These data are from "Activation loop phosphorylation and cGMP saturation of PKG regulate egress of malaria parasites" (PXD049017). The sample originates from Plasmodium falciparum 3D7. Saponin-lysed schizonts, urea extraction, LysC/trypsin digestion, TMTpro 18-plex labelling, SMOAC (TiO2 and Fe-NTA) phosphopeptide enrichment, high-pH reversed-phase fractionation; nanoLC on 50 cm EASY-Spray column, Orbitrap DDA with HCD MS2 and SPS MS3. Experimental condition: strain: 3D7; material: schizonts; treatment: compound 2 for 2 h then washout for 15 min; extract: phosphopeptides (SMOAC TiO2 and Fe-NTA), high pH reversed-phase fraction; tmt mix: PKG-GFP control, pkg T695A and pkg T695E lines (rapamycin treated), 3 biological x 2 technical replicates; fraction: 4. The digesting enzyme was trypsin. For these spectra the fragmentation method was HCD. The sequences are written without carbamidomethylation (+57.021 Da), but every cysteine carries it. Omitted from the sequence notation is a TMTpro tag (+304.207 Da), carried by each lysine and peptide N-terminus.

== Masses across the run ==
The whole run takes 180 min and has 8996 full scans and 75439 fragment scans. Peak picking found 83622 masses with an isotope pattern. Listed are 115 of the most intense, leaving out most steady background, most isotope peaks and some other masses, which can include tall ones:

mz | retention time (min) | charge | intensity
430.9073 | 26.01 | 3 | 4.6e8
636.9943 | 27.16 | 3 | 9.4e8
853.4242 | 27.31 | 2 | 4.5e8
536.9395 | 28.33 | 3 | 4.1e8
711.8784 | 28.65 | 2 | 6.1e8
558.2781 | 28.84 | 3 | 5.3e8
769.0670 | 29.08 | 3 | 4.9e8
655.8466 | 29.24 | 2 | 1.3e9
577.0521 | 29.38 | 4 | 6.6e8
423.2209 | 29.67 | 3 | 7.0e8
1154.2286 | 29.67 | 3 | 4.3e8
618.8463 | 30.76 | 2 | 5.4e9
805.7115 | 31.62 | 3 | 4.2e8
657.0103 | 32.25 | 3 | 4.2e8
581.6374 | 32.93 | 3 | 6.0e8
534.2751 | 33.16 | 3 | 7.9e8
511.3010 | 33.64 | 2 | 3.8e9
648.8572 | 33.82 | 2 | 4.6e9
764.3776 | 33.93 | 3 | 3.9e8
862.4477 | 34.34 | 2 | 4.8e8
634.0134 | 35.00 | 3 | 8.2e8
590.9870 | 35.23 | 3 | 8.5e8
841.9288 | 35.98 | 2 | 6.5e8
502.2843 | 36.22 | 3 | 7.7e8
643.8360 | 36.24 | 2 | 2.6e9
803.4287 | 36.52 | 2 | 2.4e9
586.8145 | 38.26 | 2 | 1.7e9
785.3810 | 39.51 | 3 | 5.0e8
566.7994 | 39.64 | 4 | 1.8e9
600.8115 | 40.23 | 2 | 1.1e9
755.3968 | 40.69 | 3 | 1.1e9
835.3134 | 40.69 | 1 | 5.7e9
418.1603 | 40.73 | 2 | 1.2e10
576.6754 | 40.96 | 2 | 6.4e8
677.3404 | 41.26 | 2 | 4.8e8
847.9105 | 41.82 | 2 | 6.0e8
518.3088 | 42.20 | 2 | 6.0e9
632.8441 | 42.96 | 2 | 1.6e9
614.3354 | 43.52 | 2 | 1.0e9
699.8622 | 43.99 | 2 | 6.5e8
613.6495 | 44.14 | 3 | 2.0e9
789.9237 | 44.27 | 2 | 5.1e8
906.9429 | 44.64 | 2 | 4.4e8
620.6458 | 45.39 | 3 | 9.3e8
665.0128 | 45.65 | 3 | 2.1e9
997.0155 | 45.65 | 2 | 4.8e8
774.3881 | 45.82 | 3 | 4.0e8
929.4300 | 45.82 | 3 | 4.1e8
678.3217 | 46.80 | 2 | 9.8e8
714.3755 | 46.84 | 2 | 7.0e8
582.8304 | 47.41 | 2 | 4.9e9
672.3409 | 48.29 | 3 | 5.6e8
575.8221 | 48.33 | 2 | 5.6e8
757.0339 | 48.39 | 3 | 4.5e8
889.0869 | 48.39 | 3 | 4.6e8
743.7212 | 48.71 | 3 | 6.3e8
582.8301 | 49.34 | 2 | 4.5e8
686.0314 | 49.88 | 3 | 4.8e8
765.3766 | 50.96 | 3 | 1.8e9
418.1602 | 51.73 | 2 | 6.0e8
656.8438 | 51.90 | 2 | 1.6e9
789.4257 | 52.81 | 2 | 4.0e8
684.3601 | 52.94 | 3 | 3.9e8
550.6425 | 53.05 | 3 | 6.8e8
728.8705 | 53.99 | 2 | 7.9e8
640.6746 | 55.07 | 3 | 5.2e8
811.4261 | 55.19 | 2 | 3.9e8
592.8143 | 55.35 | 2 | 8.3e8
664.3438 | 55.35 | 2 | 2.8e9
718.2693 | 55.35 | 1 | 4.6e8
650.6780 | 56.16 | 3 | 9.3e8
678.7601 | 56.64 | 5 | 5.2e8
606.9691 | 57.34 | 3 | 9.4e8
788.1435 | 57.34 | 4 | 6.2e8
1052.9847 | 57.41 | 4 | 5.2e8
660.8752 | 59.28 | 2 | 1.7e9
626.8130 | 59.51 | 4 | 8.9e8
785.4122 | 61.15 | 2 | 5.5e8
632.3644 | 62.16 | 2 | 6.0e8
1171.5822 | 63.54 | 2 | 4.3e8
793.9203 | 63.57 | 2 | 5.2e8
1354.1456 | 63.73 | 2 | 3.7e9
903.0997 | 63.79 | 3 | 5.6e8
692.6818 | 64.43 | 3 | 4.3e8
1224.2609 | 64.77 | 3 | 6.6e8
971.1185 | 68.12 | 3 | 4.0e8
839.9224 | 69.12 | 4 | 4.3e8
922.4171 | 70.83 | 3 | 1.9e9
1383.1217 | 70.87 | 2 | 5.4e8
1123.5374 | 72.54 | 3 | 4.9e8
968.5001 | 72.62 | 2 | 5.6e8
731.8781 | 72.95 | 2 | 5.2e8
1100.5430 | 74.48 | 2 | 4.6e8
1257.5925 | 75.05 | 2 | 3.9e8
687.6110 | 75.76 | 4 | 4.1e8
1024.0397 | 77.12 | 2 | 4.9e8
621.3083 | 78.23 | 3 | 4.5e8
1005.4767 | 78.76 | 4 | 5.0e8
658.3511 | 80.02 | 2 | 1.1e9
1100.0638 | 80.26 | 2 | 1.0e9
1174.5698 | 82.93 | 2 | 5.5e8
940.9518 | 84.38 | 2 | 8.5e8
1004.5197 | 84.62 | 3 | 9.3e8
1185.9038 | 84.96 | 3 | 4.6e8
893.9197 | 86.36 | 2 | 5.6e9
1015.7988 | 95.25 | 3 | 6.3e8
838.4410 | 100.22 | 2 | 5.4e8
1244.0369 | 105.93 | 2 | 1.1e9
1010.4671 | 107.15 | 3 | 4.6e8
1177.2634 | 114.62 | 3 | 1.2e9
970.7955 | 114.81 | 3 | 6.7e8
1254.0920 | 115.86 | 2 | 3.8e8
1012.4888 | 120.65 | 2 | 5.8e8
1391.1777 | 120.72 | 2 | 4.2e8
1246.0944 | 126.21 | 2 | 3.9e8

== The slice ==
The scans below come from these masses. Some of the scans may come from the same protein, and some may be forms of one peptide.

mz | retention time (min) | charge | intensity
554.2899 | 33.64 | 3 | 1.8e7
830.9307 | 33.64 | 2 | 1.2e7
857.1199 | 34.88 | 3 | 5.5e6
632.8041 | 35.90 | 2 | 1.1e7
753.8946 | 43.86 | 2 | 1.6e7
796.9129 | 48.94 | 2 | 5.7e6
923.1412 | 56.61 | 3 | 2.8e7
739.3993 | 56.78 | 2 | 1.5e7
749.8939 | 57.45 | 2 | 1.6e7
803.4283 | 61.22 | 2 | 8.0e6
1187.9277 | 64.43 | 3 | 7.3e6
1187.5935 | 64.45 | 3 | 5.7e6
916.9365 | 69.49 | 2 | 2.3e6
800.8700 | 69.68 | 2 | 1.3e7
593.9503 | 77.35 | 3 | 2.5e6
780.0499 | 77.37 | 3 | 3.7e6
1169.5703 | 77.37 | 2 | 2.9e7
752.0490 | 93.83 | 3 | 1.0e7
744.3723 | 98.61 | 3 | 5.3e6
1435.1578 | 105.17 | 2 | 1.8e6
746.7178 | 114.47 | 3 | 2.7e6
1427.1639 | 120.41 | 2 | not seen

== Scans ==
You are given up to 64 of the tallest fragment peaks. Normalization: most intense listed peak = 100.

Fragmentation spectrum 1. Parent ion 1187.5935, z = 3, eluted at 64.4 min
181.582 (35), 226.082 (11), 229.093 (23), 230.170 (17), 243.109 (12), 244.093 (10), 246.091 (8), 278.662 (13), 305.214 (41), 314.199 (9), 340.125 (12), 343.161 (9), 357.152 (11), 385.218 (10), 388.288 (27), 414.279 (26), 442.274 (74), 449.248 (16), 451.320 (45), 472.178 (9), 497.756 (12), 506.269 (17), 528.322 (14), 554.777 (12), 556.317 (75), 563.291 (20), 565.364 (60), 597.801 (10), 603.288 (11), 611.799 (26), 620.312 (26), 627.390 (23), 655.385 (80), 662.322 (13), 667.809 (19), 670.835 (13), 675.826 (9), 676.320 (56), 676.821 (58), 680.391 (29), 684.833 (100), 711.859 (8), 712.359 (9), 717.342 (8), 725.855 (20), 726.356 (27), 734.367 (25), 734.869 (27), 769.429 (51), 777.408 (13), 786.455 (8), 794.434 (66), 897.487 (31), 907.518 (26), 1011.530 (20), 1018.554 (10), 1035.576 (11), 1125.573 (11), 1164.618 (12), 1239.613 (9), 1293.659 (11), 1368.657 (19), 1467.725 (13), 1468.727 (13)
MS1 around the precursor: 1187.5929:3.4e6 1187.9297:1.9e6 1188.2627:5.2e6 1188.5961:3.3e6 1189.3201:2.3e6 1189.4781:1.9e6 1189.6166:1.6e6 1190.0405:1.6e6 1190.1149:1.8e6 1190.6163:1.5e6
Fragment matches: 226.08 (int NE-H2O), 229.09 (int NN), 243.11 (int NQ), 244.09 (int NE), 246.09 (int MN), 278.66 (b2(2+)), 305.21 (whole tag), 343.16 (int NEV), 357.15 (int NQN), 385.22 (b4(2+)), 414.28 (a1), 442.27 (b1), 449.25 (b5(2+)), 451.32 (y1), 472.18 (int NNNE), 497.76 (b6-NH3(2+)), 506.27 (b6(2+)), 528.32 (a2), 554.78 (b7-NH3(2+)), 556.32 (b2), 563.29 (b7(2+)), 565.36 (y2), 611.80 (b8-NH3(2+)), 620.31 (b8(2+)), 627.39 (a3), 655.39 (b3), 675.83 (b9-H2O(2+)), 676.32 (b9-NH3(2+)), 676.82 (b9-NH3(2+) iso1), 680.39 (y3), 684.83 (b9(2+)), 725.86 (b10-NH3(2+)), 726.36 (b10-NH3(2+) iso1), 734.37 (b10(2+)), 734.87 (b10(2+) iso1), 769.43 (b4), 777.41 (y4-NH3), 794.43 (y4), 897.49 (b5), 907.52 (y5), 1011.53 (b6), 1018.55 (y6-NH3), 1035.58 (y6), 1125.57 (b7), 1164.62 (y7), 1239.61 (b8), 1293.66 (y8), 1368.66 (b9), 1467.73 (b10), 1468.73 (b10 iso1)
Putative peptide: HNVNQNNNEVIVMNNQTEEQINDNK (secure, 99%)

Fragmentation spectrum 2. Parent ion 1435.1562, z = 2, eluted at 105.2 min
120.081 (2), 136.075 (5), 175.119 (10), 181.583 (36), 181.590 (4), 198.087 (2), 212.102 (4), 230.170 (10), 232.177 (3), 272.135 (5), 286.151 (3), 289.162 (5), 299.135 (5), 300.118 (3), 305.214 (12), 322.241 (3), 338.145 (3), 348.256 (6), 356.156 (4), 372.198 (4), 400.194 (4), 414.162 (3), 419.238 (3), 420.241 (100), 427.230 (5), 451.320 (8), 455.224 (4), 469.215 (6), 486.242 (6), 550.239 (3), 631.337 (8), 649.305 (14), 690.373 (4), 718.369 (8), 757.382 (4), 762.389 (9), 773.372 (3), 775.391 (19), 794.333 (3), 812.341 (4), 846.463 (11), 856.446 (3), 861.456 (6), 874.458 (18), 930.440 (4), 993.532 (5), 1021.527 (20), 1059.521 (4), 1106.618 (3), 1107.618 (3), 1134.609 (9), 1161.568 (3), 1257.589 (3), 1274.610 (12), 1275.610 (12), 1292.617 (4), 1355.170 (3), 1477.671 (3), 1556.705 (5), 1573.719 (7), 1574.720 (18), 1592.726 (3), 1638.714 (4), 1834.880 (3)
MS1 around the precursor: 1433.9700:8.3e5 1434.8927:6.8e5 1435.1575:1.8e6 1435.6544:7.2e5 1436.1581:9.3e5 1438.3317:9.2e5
Fragment matches: 120.08 (Imm-F), 136.08 (Imm-Y), 175.12 (y1), 212.10 (int PN), 272.14 (y2-NH3), 289.16 (y2), 299.14 (int PNS), 300.12 (int PSD), 305.21 (whole tag), 356.16 (int PNSG), 372.20 (y3-CH4SO), 414.16 (int PSDN), 420.24 (b1), 455.22 (int PNSGV), 486.24 (y4-CH4SO), 550.24 (y4), 631.34 (b3), 649.31 (y5-CH4SO), 690.37 (a4), 718.37 (b4), 757.38 (b5-H2O), 762.39 (y6-CH4SO), 775.39 (b5), 846.46 (a6), 856.45 (b6-H2O), 861.46 (y7-CH4SO), 874.46 (b6), 993.53 (a7), 1021.53 (b7), 1106.62 (a8), 1107.62 (a8 iso1), 1134.61 (b8)
Putative peptide: DPNSGVFLPSDNTES[+79.9663]VIYNM[+15.9949]NR (uncertain, 40%); DPNSGVFLPS[+79.9663]DNTESVIYNM[+15.9949]NR (outside chance, 35%); DPNSGVFLPSDNT[+79.9663]ESVIYNM[+15.9949]NR (outside chance, 15%)
Same sequence; the site is what is uncertain.

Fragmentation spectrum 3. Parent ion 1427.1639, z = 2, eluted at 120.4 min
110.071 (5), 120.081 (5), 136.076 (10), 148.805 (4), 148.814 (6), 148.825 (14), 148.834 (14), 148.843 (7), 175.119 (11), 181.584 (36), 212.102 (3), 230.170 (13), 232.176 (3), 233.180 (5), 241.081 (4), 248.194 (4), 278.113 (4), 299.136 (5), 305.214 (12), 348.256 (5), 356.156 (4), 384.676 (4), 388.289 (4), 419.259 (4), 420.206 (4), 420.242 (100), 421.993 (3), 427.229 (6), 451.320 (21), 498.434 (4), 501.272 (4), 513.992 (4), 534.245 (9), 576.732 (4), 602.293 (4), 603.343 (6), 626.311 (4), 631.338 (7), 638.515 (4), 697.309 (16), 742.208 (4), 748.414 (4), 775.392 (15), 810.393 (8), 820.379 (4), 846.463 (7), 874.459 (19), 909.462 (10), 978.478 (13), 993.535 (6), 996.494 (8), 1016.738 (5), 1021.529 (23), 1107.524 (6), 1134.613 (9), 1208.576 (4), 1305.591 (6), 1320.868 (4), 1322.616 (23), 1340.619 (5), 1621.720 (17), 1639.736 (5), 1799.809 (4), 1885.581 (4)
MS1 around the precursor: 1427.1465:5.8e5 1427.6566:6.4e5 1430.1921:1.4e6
Fragment matches: 120.08 (Imm-F), 136.08 (Imm-Y), 175.12 (y1), 212.10 (int PN), 278.11 (int YN), 299.14 (int PNS), 305.21 (whole tag), 356.16 (int PNSG), 420.21 (y3), 420.24 (b1), 534.25 (y4), 602.29 (int PNSGVF), 603.34 (a3), 631.34 (b3), 697.31 (y5), 775.39 (b5), 810.39 (y6), 846.46 (a6), 874.46 (b6), 909.46 (y7), 978.48 (y8-H3PO4), 993.54 (a7), 1021.53 (b7), 1107.52 (y9-H3PO4), 1134.61 (b8), 1208.58 (y10-H3PO4), 1322.62 (y11-H3PO4), 1621.72 (y14-H3PO4)
Putative peptide: DPNSGVFLPSDNTES[+79.9663]VIYNMNR (uncertain, 55%); DPNSGVFLPSDNT[+79.9663]ESVIYNMNR (outside chance, 30%); DPNSGVFLPS[+79.9663]DNTESVIYNMNR (outside chance, 15%)
Same sequence; the site is what is uncertain.

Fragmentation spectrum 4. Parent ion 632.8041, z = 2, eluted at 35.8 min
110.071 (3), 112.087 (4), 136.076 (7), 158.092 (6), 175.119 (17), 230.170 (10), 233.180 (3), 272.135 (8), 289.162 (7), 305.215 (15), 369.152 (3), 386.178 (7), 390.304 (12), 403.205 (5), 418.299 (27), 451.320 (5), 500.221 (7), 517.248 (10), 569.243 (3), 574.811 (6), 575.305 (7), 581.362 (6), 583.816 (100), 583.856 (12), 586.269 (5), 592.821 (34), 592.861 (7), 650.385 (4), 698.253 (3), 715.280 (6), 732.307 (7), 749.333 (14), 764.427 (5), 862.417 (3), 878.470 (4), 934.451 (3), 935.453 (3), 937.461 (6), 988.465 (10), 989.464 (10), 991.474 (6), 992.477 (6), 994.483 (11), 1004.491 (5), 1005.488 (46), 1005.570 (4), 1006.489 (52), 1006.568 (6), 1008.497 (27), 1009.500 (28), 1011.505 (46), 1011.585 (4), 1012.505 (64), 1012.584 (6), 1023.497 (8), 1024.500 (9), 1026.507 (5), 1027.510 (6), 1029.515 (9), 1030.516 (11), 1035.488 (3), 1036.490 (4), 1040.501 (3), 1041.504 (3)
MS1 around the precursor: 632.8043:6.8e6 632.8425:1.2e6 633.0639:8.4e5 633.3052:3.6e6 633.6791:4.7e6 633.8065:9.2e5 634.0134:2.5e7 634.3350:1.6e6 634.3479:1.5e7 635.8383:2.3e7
Fragment matches: 112.09 (Imm-R-NH3), 136.08 (Imm-Y), 158.09 (y1-NH3), 175.12 (y1), 272.14 (y2-NH3), 289.16 (y2), 305.22 (whole tag), 386.18 (y3-NH3), 390.30 (a1), 403.21 (y3), 418.30 (b1), 500.22 (y4-NH3), 517.25 (y4), 581.36 (b2), 583.82 (prec-H3PO4(2+)), 586.27 (y5-H3PO4), 650.39 (b3-H3PO4), 749.33 (y6-H3PO4), 764.43 (b4-H3PO4), 878.47 (b5-H3PO4)
Putative peptide: IYS[+79.9663]NNNR (secure, 99%)

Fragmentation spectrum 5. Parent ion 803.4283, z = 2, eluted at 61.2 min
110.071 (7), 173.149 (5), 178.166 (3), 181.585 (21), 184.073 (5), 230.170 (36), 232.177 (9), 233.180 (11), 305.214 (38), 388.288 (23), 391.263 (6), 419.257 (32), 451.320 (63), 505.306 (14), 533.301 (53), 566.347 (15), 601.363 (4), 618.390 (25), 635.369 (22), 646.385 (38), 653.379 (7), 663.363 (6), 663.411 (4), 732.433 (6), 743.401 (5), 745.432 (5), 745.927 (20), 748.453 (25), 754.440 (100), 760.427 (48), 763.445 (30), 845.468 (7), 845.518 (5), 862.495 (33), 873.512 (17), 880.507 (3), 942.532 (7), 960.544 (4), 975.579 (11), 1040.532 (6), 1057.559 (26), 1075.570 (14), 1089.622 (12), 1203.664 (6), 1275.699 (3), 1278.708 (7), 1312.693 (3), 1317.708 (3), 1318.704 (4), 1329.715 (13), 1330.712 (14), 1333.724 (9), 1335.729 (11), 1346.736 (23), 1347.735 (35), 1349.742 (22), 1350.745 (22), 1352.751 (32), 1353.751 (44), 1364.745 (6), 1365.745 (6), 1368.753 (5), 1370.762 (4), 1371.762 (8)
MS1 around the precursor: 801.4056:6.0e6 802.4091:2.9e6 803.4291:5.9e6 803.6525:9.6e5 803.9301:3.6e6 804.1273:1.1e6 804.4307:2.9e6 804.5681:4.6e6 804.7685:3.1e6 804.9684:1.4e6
Fragment matches: 305.21 (whole tag), 391.26 (a1), 419.26 (b1), 451.32 (y1), 505.31 (a2), 533.30 (b2), 566.35 (y2), 618.39 (a3), 635.37 (y3-H3PO4), 646.39 (b3), 732.43 (a4), 743.40 (b4-NH3), 748.45 (y4-H3PO4), 754.44 (prec-H3PO4(2+)), 760.43 (b4), 845.52 (a5), 862.50 (y5-H3PO4), 873.51 (b5), 942.53 (b6-H3PO4), 975.58 (y6-H3PO4), 1057.56 (b7-H3PO4), 1089.62 (y7-H3PO4)
Putative peptide: NNINIS[+79.9663]DK (probable, 95%)

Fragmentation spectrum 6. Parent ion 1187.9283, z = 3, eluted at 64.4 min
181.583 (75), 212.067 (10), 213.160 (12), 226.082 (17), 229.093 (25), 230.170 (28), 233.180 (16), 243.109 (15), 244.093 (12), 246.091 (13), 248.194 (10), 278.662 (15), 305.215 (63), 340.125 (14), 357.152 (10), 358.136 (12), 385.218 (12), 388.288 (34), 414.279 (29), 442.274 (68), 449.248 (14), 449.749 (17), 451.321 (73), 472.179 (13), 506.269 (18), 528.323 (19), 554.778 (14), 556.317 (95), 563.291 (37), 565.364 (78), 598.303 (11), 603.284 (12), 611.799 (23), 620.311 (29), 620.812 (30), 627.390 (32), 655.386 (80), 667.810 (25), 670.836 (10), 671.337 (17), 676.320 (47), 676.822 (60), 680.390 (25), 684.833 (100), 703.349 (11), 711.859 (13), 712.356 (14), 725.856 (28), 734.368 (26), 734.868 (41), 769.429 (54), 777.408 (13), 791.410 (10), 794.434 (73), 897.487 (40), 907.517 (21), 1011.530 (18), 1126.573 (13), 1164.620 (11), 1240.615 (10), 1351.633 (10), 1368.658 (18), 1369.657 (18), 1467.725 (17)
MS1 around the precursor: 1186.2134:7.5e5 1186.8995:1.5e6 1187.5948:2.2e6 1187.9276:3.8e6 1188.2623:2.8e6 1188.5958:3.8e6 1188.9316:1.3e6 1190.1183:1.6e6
Fragment matches: 213.16 (int VI), 226.08 (int NE-H2O), 229.09 (int NN), 243.11 (int NQ), 244.09 (int NE), 246.09 (int MN), 278.66 (b2(2+)), 305.22 (whole tag), 340.13 (int NNE-H2O), 357.15 (int NQN), 358.14 (int NNE), 385.22 (b4(2+)), 414.28 (a1), 442.27 (b1), 449.25 (b5(2+)), 449.75 (b5(2+) iso1), 451.32 (y1), 472.18 (int NNNE), 506.27 (b6(2+)), 528.32 (a2), 554.78 (b7-NH3(2+)), 556.32 (b2), 563.29 (b7(2+)), 565.36 (y2), 611.80 (b8-NH3(2+)), 620.31 (b8(2+)), 620.81 (b8(2+) iso1), 627.39 (a3), 655.39 (b3), 676.32 (b9-NH3(2+)), 676.82 (b9-NH3(2+) iso1), 680.39 (y3), 684.83 (b9(2+)), 725.86 (b10-NH3(2+)), 734.37 (b10(2+)), 734.87 (b10(2+) iso1), 769.43 (b4), 777.41 (y4-NH3), 794.43 (y4), 897.49 (b5), 907.52 (y5), 1011.53 (b6), 1164.62 (y7), 1351.63 (b9-NH3), 1368.66 (b9), 1369.66 (b9 iso1), 1467.73 (b10)
Putative peptide: HNVNQNNNEVIVMNNQTEEQINDNK at M+1 (probable, 90%)

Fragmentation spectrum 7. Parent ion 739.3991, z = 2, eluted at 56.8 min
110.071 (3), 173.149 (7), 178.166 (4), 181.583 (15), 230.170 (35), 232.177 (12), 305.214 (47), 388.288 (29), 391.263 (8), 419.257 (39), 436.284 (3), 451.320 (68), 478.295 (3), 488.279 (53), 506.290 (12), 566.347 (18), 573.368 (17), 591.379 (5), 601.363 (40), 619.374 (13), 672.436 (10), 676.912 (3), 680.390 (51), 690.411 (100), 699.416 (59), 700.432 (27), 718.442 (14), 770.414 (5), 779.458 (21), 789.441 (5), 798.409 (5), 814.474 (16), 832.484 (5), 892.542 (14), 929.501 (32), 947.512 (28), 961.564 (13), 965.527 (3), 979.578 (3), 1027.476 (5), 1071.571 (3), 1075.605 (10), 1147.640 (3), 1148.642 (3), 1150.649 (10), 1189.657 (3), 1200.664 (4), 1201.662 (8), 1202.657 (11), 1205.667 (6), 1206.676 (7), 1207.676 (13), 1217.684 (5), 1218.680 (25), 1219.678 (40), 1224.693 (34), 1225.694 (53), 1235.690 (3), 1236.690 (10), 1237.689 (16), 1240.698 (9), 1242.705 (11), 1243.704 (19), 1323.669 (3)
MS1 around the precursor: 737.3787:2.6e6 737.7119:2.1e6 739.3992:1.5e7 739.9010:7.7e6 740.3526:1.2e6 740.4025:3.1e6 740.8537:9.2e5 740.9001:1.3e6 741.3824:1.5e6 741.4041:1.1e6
Fragment matches: 305.21 (whole tag), 391.26 (a1), 419.26 (b1), 451.32 (y1), 488.28 (b2-H3PO4), 566.35 (y2), 601.36 (b3-H3PO4), 680.39 (y3), 690.41 (prec-H3PO4(2+)), 700.43 (b4-H3PO4), 770.41 (a4), 779.46 (y4), 798.41 (b4), 814.47 (b5-H3PO4), 892.54 (y5), 929.50 (b6-H3PO4), 961.56 (y6-H3PO4), 1027.48 (b6)
Putative peptide: NS[+79.9663]LVNDK (secure, 99%)

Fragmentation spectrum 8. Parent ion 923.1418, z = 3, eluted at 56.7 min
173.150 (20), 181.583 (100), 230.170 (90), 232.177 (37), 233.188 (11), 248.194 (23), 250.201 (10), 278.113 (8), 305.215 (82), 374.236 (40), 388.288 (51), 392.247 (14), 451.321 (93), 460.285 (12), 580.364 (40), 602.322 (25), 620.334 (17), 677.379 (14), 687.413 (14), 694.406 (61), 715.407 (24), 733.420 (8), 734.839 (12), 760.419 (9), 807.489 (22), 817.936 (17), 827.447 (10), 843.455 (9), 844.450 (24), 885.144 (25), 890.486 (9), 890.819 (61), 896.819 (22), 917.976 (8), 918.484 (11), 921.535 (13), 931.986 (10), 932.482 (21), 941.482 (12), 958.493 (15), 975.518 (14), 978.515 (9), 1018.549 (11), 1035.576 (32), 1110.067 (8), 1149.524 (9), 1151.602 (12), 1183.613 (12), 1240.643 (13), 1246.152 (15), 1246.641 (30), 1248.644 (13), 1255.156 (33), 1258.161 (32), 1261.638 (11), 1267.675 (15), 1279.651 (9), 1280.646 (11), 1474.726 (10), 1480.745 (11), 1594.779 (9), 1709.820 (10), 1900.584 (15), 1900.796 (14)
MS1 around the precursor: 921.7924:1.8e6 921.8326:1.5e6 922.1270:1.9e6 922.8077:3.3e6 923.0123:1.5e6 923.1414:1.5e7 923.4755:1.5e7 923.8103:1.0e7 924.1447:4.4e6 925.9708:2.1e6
Fragment matches: 305.22 (whole tag), 451.32 (y1), 580.36 (y2), 602.32 (b3-H3PO4), 677.38 (y3-NH3), 694.41 (y3), 715.41 (b4-H3PO4), 760.42 (b8-H3PO4(2+)), 807.49 (y4), 817.94 (b9-H3PO4(2+)), 844.45 (b5-H3PO4), 890.49 (prec-H3PO4(3+)), 921.54 (y5), 931.99 (b11-H3PO4(2+)), 932.48 (b11-H3PO4(2+) iso1), 958.49 (b6-H3PO4), 1018.55 (y6-NH3), 1035.58 (y6), 1110.07 (b14-H3PO4(2+)), 1261.64 (y8-H2O), 1279.65 (y8), 1280.65 (y8 iso1)
Putative peptide: S[+79.9663]NNLENKEDNNINEK (secure, 99%)

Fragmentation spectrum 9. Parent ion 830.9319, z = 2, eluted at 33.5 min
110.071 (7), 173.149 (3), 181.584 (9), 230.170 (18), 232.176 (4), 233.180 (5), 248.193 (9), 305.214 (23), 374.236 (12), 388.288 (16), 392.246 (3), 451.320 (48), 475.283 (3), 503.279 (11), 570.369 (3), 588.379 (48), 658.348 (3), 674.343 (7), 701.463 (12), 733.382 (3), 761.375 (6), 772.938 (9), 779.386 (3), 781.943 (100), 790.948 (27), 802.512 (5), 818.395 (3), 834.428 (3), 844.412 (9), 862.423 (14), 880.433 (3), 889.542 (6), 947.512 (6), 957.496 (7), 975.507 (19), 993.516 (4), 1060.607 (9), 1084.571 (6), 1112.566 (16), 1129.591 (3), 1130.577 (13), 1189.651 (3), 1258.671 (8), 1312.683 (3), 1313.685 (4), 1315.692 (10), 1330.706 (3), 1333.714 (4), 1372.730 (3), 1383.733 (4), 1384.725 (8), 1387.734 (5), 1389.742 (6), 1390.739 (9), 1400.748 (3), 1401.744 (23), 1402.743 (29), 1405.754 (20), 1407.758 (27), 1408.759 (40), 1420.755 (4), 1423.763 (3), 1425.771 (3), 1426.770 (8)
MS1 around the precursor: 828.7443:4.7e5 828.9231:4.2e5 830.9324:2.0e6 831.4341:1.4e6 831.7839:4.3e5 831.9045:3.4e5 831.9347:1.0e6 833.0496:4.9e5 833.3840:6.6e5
Fragment matches: 110.07 (Imm-H), 305.21 (whole tag), 451.32 (y1), 503.28 (b2-H3PO4), 570.37 (y2-H2O), 588.38 (y2), 674.34 (b4-H3PO4), 701.46 (y3), 761.38 (b5-H3PO4), 781.94 (prec-H3PO4(2+)), 802.51 (y4), 862.42 (b6-H3PO4), 889.54 (y5), 975.51 (b7-H3PO4), 1060.61 (y7), 1112.57 (b8-H3PO4), 1189.65 (y8)
Putative peptide: S[+79.9663]EGNSTLHK (secure, 99%)

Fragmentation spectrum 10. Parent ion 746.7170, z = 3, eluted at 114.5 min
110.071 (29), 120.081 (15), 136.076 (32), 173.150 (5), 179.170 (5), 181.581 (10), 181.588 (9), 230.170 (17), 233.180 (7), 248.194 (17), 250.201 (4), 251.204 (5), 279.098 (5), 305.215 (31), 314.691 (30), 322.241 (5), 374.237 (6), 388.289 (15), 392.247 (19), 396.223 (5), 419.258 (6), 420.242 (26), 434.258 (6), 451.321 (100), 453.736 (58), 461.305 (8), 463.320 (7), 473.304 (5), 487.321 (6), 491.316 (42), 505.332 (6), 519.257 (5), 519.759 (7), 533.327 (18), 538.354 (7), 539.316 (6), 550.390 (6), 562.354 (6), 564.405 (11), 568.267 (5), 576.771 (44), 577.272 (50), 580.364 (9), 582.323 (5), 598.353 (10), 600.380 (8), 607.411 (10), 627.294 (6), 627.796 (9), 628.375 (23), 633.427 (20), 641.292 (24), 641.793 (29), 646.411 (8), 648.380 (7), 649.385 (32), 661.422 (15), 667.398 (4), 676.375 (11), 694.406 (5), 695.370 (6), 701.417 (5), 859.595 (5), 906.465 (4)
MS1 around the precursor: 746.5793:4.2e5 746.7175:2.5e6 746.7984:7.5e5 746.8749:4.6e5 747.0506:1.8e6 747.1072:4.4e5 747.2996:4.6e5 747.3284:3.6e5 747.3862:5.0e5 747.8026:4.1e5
Fragment matches: 110.07 (Imm-H), 136.08 (Imm-Y), 279.10 (int YD), 305.22 (whole tag), 314.69 (b3(2+)), 392.25 (b1), 396.22 (b4(2+)), 451.32 (y1), 453.74 (b5(2+)), 463.32 (a2), 473.30 (b2-H2O), 491.32 (b2), 519.26 (b6(2+)), 519.76 (b6(2+) iso1), 564.41 (y2), 576.77 (b7(2+)), 577.27 (b7(2+) iso1), 600.38 (a3), 628.38 (b3), 633.43 (y3-H3PO4), 641.29 (b8(2+)), 641.79 (b8(2+) iso1), 859.60 (y5-H3PO4), 906.47 (b5)
Putative peptide: SVHYDMDEILS[+79.9663]LK (secure, 99%)

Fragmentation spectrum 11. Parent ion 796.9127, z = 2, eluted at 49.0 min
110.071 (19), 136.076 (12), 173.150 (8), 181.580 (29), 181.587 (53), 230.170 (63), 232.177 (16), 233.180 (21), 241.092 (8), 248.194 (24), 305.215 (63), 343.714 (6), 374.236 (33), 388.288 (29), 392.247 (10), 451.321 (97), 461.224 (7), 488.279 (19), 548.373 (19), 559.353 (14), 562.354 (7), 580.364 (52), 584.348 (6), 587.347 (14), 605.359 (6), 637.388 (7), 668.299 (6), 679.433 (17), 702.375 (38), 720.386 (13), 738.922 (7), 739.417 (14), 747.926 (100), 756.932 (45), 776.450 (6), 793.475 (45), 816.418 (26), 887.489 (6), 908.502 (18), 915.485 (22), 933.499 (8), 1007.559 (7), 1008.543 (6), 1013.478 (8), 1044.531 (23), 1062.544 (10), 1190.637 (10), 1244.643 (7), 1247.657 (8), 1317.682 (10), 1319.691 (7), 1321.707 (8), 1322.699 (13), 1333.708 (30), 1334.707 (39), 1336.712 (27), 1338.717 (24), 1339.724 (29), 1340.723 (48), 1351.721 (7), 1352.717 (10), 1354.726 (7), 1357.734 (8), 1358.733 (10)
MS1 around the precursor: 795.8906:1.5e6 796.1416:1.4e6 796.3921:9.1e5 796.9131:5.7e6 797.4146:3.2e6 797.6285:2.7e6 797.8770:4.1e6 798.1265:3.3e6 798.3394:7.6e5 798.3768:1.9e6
Fragment matches: 305.22 (whole tag), 451.32 (y1), 488.28 (b2-H3PO4), 562.35 (y2-H2O), 580.36 (y2), 587.35 (b3-H3PO4), 668.30 (b3-NH3), 679.43 (y3), 702.38 (b4-H3PO4), 747.93 (prec-H3PO4(2+)), 776.45 (y4-NH3), 793.48 (y4), 816.42 (b5-H3PO4), 908.50 (y5), 915.49 (b6-H3PO4), 1044.53 (b7-H3PO4)
Putative peptide: S[+79.9663]NVDNVEK (secure, 99%)

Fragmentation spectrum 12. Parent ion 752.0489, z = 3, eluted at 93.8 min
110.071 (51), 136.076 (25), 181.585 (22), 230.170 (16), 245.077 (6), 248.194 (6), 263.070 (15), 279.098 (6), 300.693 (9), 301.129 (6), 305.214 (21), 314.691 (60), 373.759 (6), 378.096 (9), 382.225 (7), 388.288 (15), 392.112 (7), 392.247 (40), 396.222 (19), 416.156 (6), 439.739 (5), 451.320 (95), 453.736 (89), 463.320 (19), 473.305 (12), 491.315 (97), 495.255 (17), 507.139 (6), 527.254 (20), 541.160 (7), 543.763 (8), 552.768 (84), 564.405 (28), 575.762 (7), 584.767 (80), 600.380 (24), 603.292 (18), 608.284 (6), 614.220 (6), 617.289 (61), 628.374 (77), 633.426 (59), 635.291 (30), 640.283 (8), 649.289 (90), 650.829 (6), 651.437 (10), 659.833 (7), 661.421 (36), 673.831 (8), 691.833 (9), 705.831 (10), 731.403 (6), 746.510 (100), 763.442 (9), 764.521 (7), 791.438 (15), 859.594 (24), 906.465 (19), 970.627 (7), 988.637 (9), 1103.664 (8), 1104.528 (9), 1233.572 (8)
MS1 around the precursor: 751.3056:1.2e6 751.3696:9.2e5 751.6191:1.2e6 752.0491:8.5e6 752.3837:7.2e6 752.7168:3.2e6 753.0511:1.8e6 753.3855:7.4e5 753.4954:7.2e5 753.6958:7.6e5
Against scan 10, this peptide measures about 16.00 Da heavier. Recurring here: that scan's b2, b3, b3(2+), b4(2+), b5, b5(2+), y1 and y2. Shifted by that mass, divided by the ion's charge: scan 10's b6(2+) to 527.25, b7(2+) to 584.77, b8(2+) to 649.29.
Fragment matches: 110.07 (Imm-H), 136.08 (Imm-Y), 245.08 (int DE), 263.07 (int DM[+15.9949]), 279.10 (int YD), 301.13 (int HY), 305.21 (whole tag), 314.69 (b3(2+)), 373.76 (y4-H3PO4(2+)), 378.10 (int DM[+15.9949]D), 392.11 (int M[+15.9949]DE), 392.25 (b1), 396.22 (b4(2+)), 416.16 (int HYD), 451.32 (y1), 453.74 (b5(2+)), 463.32 (a2), 473.31 (b2-H2O), 491.32 (b2), 507.14 (int DM[+15.9949]DE), 527.25 (b6(2+)), 541.16 (int YDM[+15.9949]D), 564.41 (y2), 575.76 (b7-H2O(2+)), 584.77 (b7(2+)), 600.38 (a3), 628.37 (b3), 633.43 (y3-H3PO4), 640.28 (b8-H2O(2+)), 649.29 (b8(2+)), 705.83 (b9(2+)), 731.40 (y3), 746.51 (y4-H3PO4), 763.44 (a4), 791.44 (b4), 859.59 (y5-H3PO4), 906.47 (b5), 988.64 (y6-H3PO4), 1103.66 (y7-H3PO4), 1104.53 (b7-CH4SO), 1233.57 (b8-CH4SO)
Putative peptide: SVHYDM[+15.9949]DEILS[+79.9663]LK (secure, 99%)

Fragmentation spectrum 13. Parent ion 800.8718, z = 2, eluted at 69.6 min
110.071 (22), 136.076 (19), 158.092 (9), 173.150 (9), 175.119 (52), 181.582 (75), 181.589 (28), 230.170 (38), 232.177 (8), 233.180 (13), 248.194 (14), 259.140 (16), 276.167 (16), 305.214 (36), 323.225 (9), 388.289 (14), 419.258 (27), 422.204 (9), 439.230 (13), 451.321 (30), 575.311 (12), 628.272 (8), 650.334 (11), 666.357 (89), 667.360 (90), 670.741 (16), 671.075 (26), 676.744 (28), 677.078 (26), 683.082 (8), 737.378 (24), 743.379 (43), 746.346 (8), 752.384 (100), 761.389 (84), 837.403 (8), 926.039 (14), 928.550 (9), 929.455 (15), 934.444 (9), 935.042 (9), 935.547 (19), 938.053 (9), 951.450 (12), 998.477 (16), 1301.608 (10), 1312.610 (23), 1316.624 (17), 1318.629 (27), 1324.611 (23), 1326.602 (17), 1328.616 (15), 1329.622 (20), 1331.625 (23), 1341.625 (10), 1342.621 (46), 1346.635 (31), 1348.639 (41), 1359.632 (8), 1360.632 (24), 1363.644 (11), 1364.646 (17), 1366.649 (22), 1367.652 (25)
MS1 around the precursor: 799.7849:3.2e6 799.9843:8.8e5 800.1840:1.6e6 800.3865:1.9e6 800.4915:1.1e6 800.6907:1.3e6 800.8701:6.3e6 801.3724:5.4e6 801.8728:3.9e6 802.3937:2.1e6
Fragment matches: 136.08 (Imm-Y), 158.09 (y1-NH3), 175.12 (y1), 259.14 (y2-NH3), 276.17 (y2), 305.21 (whole tag), 419.26 (b1), 422.20 (y3-NH3), 439.23 (y3), 575.31 (b3-H3PO4), 666.36 (y5), 837.40 (b5-H3PO4), 951.45 (b6-H3PO4)
Putative peptide: NSS[+79.9663]FDNIYTR (uncertain, 60%); NS[+79.9663]SFDNIYTR (uncertain, 40%)
Same sequence; the site is what is uncertain.

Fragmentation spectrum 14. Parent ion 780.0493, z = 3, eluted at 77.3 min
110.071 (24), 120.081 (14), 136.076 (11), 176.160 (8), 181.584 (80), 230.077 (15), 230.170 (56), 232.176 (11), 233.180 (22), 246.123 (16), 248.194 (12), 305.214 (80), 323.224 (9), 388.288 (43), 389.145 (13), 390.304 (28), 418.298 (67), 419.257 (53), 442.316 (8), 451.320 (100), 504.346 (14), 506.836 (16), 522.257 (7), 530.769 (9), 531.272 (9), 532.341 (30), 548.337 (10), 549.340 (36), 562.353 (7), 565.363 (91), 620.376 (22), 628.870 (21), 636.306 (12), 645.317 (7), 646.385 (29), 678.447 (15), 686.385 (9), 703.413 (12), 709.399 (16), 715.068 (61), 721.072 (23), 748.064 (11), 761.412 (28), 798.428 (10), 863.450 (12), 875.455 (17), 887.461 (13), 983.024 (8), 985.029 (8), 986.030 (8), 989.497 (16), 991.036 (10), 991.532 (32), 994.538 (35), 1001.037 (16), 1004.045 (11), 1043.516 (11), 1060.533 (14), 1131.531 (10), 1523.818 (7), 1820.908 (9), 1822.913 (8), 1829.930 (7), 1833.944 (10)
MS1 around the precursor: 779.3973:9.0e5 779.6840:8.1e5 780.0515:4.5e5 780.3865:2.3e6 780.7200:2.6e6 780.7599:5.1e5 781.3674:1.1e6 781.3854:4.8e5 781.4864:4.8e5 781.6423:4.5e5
Fragment matches: 120.08 (Imm-F), 305.21 (whole tag), 419.26 (b1), 451.32 (y1), 504.35 (a2), 532.34 (b2), 548.34 (y2-NH3), 565.36 (y2), 646.39 (b3), 678.45 (y3), 761.41 (b4), 875.46 (b5), 989.50 (b6), 1043.52 (b7-NH3), 1060.53 (b7)
Putative peptide: NINDNNAGS[+79.9663]FDNLNK (secure, 99%)

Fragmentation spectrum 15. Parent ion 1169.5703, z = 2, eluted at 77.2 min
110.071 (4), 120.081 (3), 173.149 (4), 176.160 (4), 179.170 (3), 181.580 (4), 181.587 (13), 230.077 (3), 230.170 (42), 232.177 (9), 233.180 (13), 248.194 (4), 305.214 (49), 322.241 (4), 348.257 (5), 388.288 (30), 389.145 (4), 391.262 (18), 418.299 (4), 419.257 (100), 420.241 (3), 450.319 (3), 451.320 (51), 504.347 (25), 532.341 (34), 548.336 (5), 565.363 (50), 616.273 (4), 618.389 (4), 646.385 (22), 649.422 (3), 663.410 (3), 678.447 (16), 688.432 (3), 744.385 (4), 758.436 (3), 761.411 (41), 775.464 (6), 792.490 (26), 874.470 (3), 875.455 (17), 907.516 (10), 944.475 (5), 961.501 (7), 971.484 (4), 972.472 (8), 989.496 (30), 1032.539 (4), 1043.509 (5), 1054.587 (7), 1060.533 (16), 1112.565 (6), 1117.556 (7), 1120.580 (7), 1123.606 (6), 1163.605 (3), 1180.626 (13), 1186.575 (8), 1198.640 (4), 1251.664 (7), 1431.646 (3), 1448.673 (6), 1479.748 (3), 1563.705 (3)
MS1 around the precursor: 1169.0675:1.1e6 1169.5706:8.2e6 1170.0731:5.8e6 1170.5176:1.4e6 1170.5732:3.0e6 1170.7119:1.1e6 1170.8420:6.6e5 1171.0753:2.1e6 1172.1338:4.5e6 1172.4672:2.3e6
Same neutral mass as scan 14, in a different charge state and at about the same time. Shared peaks include that scan's b3, b4, b5, b6, b7, y1, y2 and y3.
Fragment matches: 120.08 (Imm-F), 230.08 (int ND), 305.21 (whole tag), 391.26 (a1), 419.26 (b1), 451.32 (y1), 504.35 (a2), 532.34 (b2), 548.34 (y2-NH3), 565.36 (y2), 618.39 (a3), 646.39 (b3), 678.45 (y3), 744.39 (b4-NH3), 761.41 (b4), 775.46 (y4-NH3), 792.49 (y4), 875.46 (b5), 907.52 (y5), 961.50 (a6), 971.48 (b6-H2O), 972.47 (b6-NH3), 989.50 (b6), 1032.54 (a7), 1043.51 (b7-NH3), 1054.59 (y6), 1060.53 (b7), 1117.56 (b8), 1120.58 (prec-H3PO4(2+)), 1123.61 (y7-H3PO4), 1180.63 (y8-H3PO4), 1186.58 (b9-H3PO4), 1251.66 (y9-H3PO4), 1448.67 (b11-H3PO4), 1479.75 (y11-H3PO4)
Putative peptide: NINDNNAGS[+79.9663]FDNLNK (secure, 99%)

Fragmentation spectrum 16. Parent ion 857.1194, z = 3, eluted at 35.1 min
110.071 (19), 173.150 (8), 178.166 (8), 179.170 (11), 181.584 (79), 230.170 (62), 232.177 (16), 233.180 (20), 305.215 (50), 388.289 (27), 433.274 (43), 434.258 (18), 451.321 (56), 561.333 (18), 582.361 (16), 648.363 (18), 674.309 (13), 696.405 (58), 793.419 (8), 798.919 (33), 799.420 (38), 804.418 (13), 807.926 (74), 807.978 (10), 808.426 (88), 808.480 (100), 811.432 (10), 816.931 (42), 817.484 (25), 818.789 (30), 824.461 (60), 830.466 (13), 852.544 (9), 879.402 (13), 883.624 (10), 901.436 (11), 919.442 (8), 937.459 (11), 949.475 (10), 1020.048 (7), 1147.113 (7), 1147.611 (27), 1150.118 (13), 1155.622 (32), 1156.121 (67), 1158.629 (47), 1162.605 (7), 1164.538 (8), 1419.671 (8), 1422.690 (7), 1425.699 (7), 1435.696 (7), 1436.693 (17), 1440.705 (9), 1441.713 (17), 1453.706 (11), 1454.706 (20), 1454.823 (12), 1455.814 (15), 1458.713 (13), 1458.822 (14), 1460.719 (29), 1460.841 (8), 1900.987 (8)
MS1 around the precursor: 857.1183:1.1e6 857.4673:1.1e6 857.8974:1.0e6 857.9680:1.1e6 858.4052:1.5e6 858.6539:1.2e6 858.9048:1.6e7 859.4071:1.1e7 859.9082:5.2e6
Fragment matches: 305.22 (whole tag), 434.26 (b1), 451.32 (y1), 674.31 (b9-H3PO4(2+)), 824.46 (prec-H3PO4(3+)), 879.40 (b5), 883.62 (y2), 1460.72 (b10-H3PO4)
Putative peptide: ESENDRNES[+79.9663]IQKK (favoured, 80%); ES[+79.9663]ENDRNESIQKK (outside chance, 10%)
Same sequence; the site is what is uncertain.

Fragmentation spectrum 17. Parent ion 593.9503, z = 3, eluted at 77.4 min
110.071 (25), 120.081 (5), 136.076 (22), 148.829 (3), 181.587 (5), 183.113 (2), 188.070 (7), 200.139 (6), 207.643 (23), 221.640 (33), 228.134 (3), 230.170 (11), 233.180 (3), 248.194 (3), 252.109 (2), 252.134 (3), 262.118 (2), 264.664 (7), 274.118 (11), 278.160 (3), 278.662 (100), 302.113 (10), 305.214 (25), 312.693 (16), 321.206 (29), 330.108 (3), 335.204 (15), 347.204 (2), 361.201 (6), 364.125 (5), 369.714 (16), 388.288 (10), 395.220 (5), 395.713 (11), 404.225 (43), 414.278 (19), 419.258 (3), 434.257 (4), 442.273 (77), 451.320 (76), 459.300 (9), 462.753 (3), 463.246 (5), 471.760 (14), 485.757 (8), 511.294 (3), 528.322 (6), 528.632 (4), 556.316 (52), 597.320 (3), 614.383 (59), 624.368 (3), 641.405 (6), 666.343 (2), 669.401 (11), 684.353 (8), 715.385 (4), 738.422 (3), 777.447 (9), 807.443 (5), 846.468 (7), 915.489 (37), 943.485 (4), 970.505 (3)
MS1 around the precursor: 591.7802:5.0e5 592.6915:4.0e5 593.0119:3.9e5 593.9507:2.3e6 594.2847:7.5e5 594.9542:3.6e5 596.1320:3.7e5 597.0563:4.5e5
Fragment matches: 110.07 (Imm-H), 136.08 (Imm-Y), 200.14 (int NI-CO), 221.64 (b1(2+)), 228.13 (int NI), 278.66 (b2(2+)), 305.21 (whole tag), 335.20 (b3(2+)), 369.71 (b4-H3PO4(2+)), 414.28 (a1), 442.27 (b1), 451.32 (y1), 528.32 (a2), 556.32 (b2), 614.38 (y2), 641.41 (a3), 669.40 (b3), 738.42 (b4-H3PO4), 777.45 (y3), 846.47 (y4-H3PO4)
Putative peptide: HNIS[+79.9663]S[+79.9663]YYK (probable, 95%)

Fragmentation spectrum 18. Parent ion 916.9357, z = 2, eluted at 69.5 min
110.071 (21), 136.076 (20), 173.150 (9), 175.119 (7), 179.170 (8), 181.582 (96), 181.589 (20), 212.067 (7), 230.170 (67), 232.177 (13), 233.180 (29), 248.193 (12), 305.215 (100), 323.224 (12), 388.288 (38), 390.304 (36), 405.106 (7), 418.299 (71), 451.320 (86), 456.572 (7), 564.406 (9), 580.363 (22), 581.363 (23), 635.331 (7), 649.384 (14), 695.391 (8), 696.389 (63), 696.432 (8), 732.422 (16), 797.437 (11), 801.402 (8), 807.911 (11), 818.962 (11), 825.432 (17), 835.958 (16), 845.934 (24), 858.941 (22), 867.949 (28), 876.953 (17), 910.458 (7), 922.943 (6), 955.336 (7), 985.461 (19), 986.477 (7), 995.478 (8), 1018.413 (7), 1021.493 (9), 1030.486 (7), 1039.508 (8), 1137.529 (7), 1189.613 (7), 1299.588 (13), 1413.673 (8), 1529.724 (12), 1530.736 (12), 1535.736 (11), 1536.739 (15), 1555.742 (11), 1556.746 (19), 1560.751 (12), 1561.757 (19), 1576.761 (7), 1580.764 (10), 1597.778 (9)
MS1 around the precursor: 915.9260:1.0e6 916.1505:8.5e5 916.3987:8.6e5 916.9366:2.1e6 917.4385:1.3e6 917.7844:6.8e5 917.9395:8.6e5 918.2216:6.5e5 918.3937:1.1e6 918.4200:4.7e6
Fragment matches: 136.08 (Imm-Y), 305.22 (whole tag), 390.30 (a1), 405.11 (int DEC), 418.30 (b1), 451.32 (y1), 580.36 (y2), 581.36 (b2), 649.38 (y3-H3PO4), 696.39 (b3), 797.44 (a4), 825.43 (b4), 867.95 (prec-H3PO4(2+)), 910.46 (y5-H3PO4), 985.46 (b5), 1039.51 (y6-H3PO4)
Putative peptide: LYDECTS[+79.9663]EK (probable, 95%)

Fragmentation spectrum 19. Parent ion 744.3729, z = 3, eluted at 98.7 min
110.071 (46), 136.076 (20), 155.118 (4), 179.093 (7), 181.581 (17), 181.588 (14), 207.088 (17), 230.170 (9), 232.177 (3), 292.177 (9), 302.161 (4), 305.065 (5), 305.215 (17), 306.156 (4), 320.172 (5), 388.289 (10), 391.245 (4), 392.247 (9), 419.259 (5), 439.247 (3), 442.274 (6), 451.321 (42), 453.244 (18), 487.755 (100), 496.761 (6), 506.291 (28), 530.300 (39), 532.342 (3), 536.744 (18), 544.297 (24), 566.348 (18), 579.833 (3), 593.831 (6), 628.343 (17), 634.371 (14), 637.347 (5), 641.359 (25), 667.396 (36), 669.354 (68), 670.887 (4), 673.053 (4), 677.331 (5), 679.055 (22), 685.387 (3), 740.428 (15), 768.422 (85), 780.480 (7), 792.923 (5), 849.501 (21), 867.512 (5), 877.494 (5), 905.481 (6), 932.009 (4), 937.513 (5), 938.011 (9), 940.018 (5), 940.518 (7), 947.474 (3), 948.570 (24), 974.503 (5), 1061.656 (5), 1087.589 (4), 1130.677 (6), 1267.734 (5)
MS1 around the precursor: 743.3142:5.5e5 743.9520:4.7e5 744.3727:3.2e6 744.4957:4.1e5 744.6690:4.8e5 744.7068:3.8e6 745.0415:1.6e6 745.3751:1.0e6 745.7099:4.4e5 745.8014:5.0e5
Fragment matches: 110.07 (Imm-H), 136.08 (Imm-Y), 305.07 (int HS[+79.9663]), 305.22 (whole tag), 392.25 (b1), 451.32 (y1), 453.24 (b5(2+)), 487.76 (b6-H3PO4(2+)), 506.29 (b2), 536.74 (b6(2+)), 544.30 (b7-H3PO4(2+)), 566.35 (y2), 593.83 (b8-H3PO4(2+)), 641.36 (a3), 667.40 (y3), 669.35 (b3), 677.33 (b9-H3PO4(2+)), 740.43 (a4), 768.42 (b4), 780.48 (y4), 849.50 (y5-H3PO4), 905.48 (b5), 947.47 (y5), 948.57 (y6-H3PO4), 974.50 (b6-H3PO4), 1061.66 (y7-H3PO4), 1087.59 (b7-H3PO4)
Putative peptide: SNYVHS[+79.9663]IVS[+79.9663]ITDK (secure, 99%)

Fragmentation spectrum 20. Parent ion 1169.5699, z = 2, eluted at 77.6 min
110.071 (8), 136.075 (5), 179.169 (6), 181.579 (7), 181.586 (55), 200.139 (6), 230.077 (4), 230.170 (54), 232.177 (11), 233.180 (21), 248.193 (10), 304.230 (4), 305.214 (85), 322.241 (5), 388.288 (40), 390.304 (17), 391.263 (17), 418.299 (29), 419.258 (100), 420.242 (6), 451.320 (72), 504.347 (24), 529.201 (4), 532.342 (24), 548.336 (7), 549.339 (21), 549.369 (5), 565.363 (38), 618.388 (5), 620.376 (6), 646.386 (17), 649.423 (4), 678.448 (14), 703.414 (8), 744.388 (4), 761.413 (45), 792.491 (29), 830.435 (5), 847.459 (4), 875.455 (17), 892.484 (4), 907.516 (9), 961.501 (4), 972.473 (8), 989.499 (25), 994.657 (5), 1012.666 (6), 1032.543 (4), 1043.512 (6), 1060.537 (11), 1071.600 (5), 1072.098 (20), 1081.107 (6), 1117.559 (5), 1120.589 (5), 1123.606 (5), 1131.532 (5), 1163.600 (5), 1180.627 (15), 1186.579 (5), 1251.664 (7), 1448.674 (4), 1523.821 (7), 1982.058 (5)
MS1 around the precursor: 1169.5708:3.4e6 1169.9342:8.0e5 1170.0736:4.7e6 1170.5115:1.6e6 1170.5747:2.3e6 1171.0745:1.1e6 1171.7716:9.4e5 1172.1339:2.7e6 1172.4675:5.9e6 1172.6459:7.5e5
The same precursor as scan 15 and at about the same time. Recurring here: scan 15's b6, b7, b8, y1, y2, y3, y4 and y5.
Fragment matches: 230.08 (int ND), 305.21 (whole tag), 391.26 (a1), 419.26 (b1), 451.32 (y1), 504.35 (a2), 532.34 (b2), 548.34 (y2-NH3), 565.36 (y2), 618.39 (a3), 646.39 (b3), 678.45 (y3), 744.39 (b4-NH3), 761.41 (b4), 792.49 (y4), 847.46 (a5), 875.46 (b5), 907.52 (y5), 961.50 (a6), 972.47 (b6-NH3), 989.50 (b6), 1032.54 (a7), 1043.51 (b7-NH3), 1060.54 (b7), 1117.56 (b8), 1120.59 (prec-H3PO4(2+)), 1123.61 (y7-H3PO4), 1180.63 (y8-H3PO4), 1186.58 (b9-H3PO4), 1251.66 (y9-H3PO4), 1448.67 (b11-H3PO4)
Putative peptide: NINDNNAGS[+79.9663]FDNLNK (secure, 99%)

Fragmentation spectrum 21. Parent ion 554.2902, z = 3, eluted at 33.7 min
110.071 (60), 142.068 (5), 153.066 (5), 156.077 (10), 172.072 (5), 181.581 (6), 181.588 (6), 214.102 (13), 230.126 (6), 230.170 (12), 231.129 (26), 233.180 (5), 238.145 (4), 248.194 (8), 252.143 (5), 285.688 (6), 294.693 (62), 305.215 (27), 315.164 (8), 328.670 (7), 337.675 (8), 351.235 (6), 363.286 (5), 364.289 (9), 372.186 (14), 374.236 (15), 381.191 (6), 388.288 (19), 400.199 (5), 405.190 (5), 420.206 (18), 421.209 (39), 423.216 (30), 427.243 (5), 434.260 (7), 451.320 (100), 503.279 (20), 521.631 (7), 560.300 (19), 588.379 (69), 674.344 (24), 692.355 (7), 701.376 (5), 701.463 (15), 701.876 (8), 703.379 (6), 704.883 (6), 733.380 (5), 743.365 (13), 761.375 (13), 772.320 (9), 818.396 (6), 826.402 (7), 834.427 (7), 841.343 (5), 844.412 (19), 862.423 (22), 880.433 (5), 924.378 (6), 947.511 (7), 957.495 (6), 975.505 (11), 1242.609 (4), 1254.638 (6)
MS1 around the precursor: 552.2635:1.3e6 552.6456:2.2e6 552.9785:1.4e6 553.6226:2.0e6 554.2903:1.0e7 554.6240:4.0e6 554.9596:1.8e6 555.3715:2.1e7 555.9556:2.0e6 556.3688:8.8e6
Same neutral mass as scan 9, at another charge and at about the same time. Recurring here: that scan's y1, y2 and y3.
Fragment matches: 110.07 (Imm-H), 172.07 (int GN), 294.69 (y2(2+)), 305.22 (whole tag), 351.24 (y3(2+)), 451.32 (y1), 503.28 (b2-H3PO4), 521.63 (prec-H3PO4(3+)), 560.30 (b3-H3PO4), 588.38 (y2), 674.34 (b4-H3PO4), 701.46 (y3), 761.38 (b5-H3PO4), 772.32 (b4), 841.34 (b5-H2O), 862.42 (b6-H3PO4), 975.51 (b7-H3PO4)
Putative peptide: S[+79.9663]EGNSTLHK (secure, 99%)

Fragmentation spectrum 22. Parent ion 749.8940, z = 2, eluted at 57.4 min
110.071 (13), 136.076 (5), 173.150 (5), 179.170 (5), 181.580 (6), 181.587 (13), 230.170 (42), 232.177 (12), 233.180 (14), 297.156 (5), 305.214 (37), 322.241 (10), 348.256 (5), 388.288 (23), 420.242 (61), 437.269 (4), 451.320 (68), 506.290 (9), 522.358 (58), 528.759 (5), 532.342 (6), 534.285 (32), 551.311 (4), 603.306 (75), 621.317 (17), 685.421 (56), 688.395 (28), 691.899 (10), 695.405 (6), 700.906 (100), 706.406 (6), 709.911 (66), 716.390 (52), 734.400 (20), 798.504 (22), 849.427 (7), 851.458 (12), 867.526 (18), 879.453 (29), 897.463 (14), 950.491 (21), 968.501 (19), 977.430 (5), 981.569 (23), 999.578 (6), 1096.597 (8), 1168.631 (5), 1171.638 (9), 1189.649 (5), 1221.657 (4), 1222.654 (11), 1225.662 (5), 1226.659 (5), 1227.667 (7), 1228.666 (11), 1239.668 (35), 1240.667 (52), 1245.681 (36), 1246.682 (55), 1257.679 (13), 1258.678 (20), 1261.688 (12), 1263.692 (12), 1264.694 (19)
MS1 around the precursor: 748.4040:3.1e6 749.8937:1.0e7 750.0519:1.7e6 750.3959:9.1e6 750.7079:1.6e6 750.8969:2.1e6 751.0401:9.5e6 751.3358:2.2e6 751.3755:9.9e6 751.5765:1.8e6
Fragment matches: 136.08 (Imm-Y), 305.21 (whole tag), 420.24 (b1), 451.32 (y1), 506.29 (a2), 522.36 (y2), 534.29 (b2), 603.31 (b3-H3PO4), 685.42 (y3), 700.91 (prec-H3PO4(2+)), 716.39 (b4-H3PO4), 798.50 (y4), 867.53 (y5-H3PO4), 879.45 (b5-H3PO4), 950.49 (b6-H3PO4), 977.43 (b5), 981.57 (y6-H3PO4)
Putative peptide: DNS[+79.9663]IYAK (secure, 99%)

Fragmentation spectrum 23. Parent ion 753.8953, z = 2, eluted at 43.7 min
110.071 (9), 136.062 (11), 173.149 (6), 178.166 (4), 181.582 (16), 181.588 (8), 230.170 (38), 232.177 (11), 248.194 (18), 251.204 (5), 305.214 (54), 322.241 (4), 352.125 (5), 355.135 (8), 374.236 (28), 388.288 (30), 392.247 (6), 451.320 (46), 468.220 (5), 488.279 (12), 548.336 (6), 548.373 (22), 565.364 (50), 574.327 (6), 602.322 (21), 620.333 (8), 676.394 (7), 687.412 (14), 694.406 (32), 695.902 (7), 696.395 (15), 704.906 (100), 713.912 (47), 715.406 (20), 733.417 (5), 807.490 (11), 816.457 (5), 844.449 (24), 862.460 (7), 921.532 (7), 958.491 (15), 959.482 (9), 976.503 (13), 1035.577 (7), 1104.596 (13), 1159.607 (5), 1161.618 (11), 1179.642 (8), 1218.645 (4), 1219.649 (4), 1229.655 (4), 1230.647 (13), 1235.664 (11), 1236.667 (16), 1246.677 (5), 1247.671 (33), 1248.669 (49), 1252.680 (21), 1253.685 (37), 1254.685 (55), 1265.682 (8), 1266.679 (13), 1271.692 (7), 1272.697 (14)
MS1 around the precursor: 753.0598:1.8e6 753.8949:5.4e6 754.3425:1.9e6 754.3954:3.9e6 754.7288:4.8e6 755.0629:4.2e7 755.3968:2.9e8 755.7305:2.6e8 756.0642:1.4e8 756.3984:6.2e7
Fragment matches: 305.21 (whole tag), 451.32 (y1), 488.28 (b2-H3PO4), 548.34 (y2-NH3), 565.36 (y2), 602.32 (b3-H3PO4), 676.39 (y3-H2O), 694.41 (y3), 704.91 (prec-H3PO4(2+)), 715.41 (b4-H3PO4), 807.49 (y4), 844.45 (b5-H3PO4), 921.53 (y5), 958.49 (b6-H3PO4), 1035.58 (y6)
Putative peptide: S[+79.9663]NNLENK (secure, 99%)

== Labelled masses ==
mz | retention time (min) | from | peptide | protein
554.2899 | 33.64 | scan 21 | S[+79.9663]EGNSTLHK | MCA2
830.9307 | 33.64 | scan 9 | S[+79.9663]EGNSTLHK | MCA2
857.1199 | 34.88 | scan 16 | ESENDRNES[+79.9663]IQKK (site uncertain) | MCA2
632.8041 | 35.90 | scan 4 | IYS[+79.9663]NNNR | MCA2
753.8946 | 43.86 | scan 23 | S[+79.9663]NNLENK | MCA2
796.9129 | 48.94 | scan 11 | S[+79.9663]NVDNVEK | MCA2
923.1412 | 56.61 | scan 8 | S[+79.9663]NNLENKEDNNINEK | MCA2
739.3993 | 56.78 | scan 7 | NS[+79.9663]LVNDK | MCA2
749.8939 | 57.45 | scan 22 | DNS[+79.9663]IYAK | MCA2
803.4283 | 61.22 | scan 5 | NNINIS[+79.9663]DK | MCA2
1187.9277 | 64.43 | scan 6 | HNVNQNNNEVIVMNNQTEEQINDNK at M+1 | MCA2
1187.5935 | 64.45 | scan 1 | HNVNQNNNEVIVMNNQTEEQINDNK | MCA2
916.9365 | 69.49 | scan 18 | LYDECTS[+79.9663]EK | MCA2
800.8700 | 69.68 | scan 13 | NSS[+79.9663]FDNIYTR (site uncertain) | MCA2
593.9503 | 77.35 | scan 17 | HNIS[+79.9663]S[+79.9663]YYK | MCA2
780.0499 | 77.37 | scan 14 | NINDNNAGS[+79.9663]FDNLNK | MCA2
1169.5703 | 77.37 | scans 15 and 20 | NINDNNAGS[+79.9663]FDNLNK | MCA2
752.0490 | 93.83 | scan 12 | SVHYDM[+15.9949]DEILS[+79.9663]LK | MCA2
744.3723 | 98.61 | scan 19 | SNYVHS[+79.9663]IVS[+79.9663]ITDK | MCA2
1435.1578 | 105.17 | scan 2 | DPNSGVFLPSDNTES[+79.9663]VIYNM[+15.9949]NR (site uncertain) | MCA2
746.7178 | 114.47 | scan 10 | SVHYDMDEILS[+79.9663]LK | MCA2
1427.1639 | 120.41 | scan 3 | DPNSGVFLPSDNTES[+79.9663]VIYNMNR (site uncertain) | MCA2

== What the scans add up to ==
- Scans 1, 2, 3, 4, 5, 6, 7, 8, 9, 10, 11, 12, 13, 14, 15, 16, 17, 18, 19, 20, 21, 22 and 23: 17 peptides of Metacaspase-2 (MCA2, Q8IL84). These scans cover residues 50-62, 79-86, 239-253, 284-293, 340-346, 461-469, 686-692, 759-773, 793-817, 1142-1161, 1302-1314, 1357-1365, 1450-1471, 1512-1519 and 1525-1532 of its 2020 residues.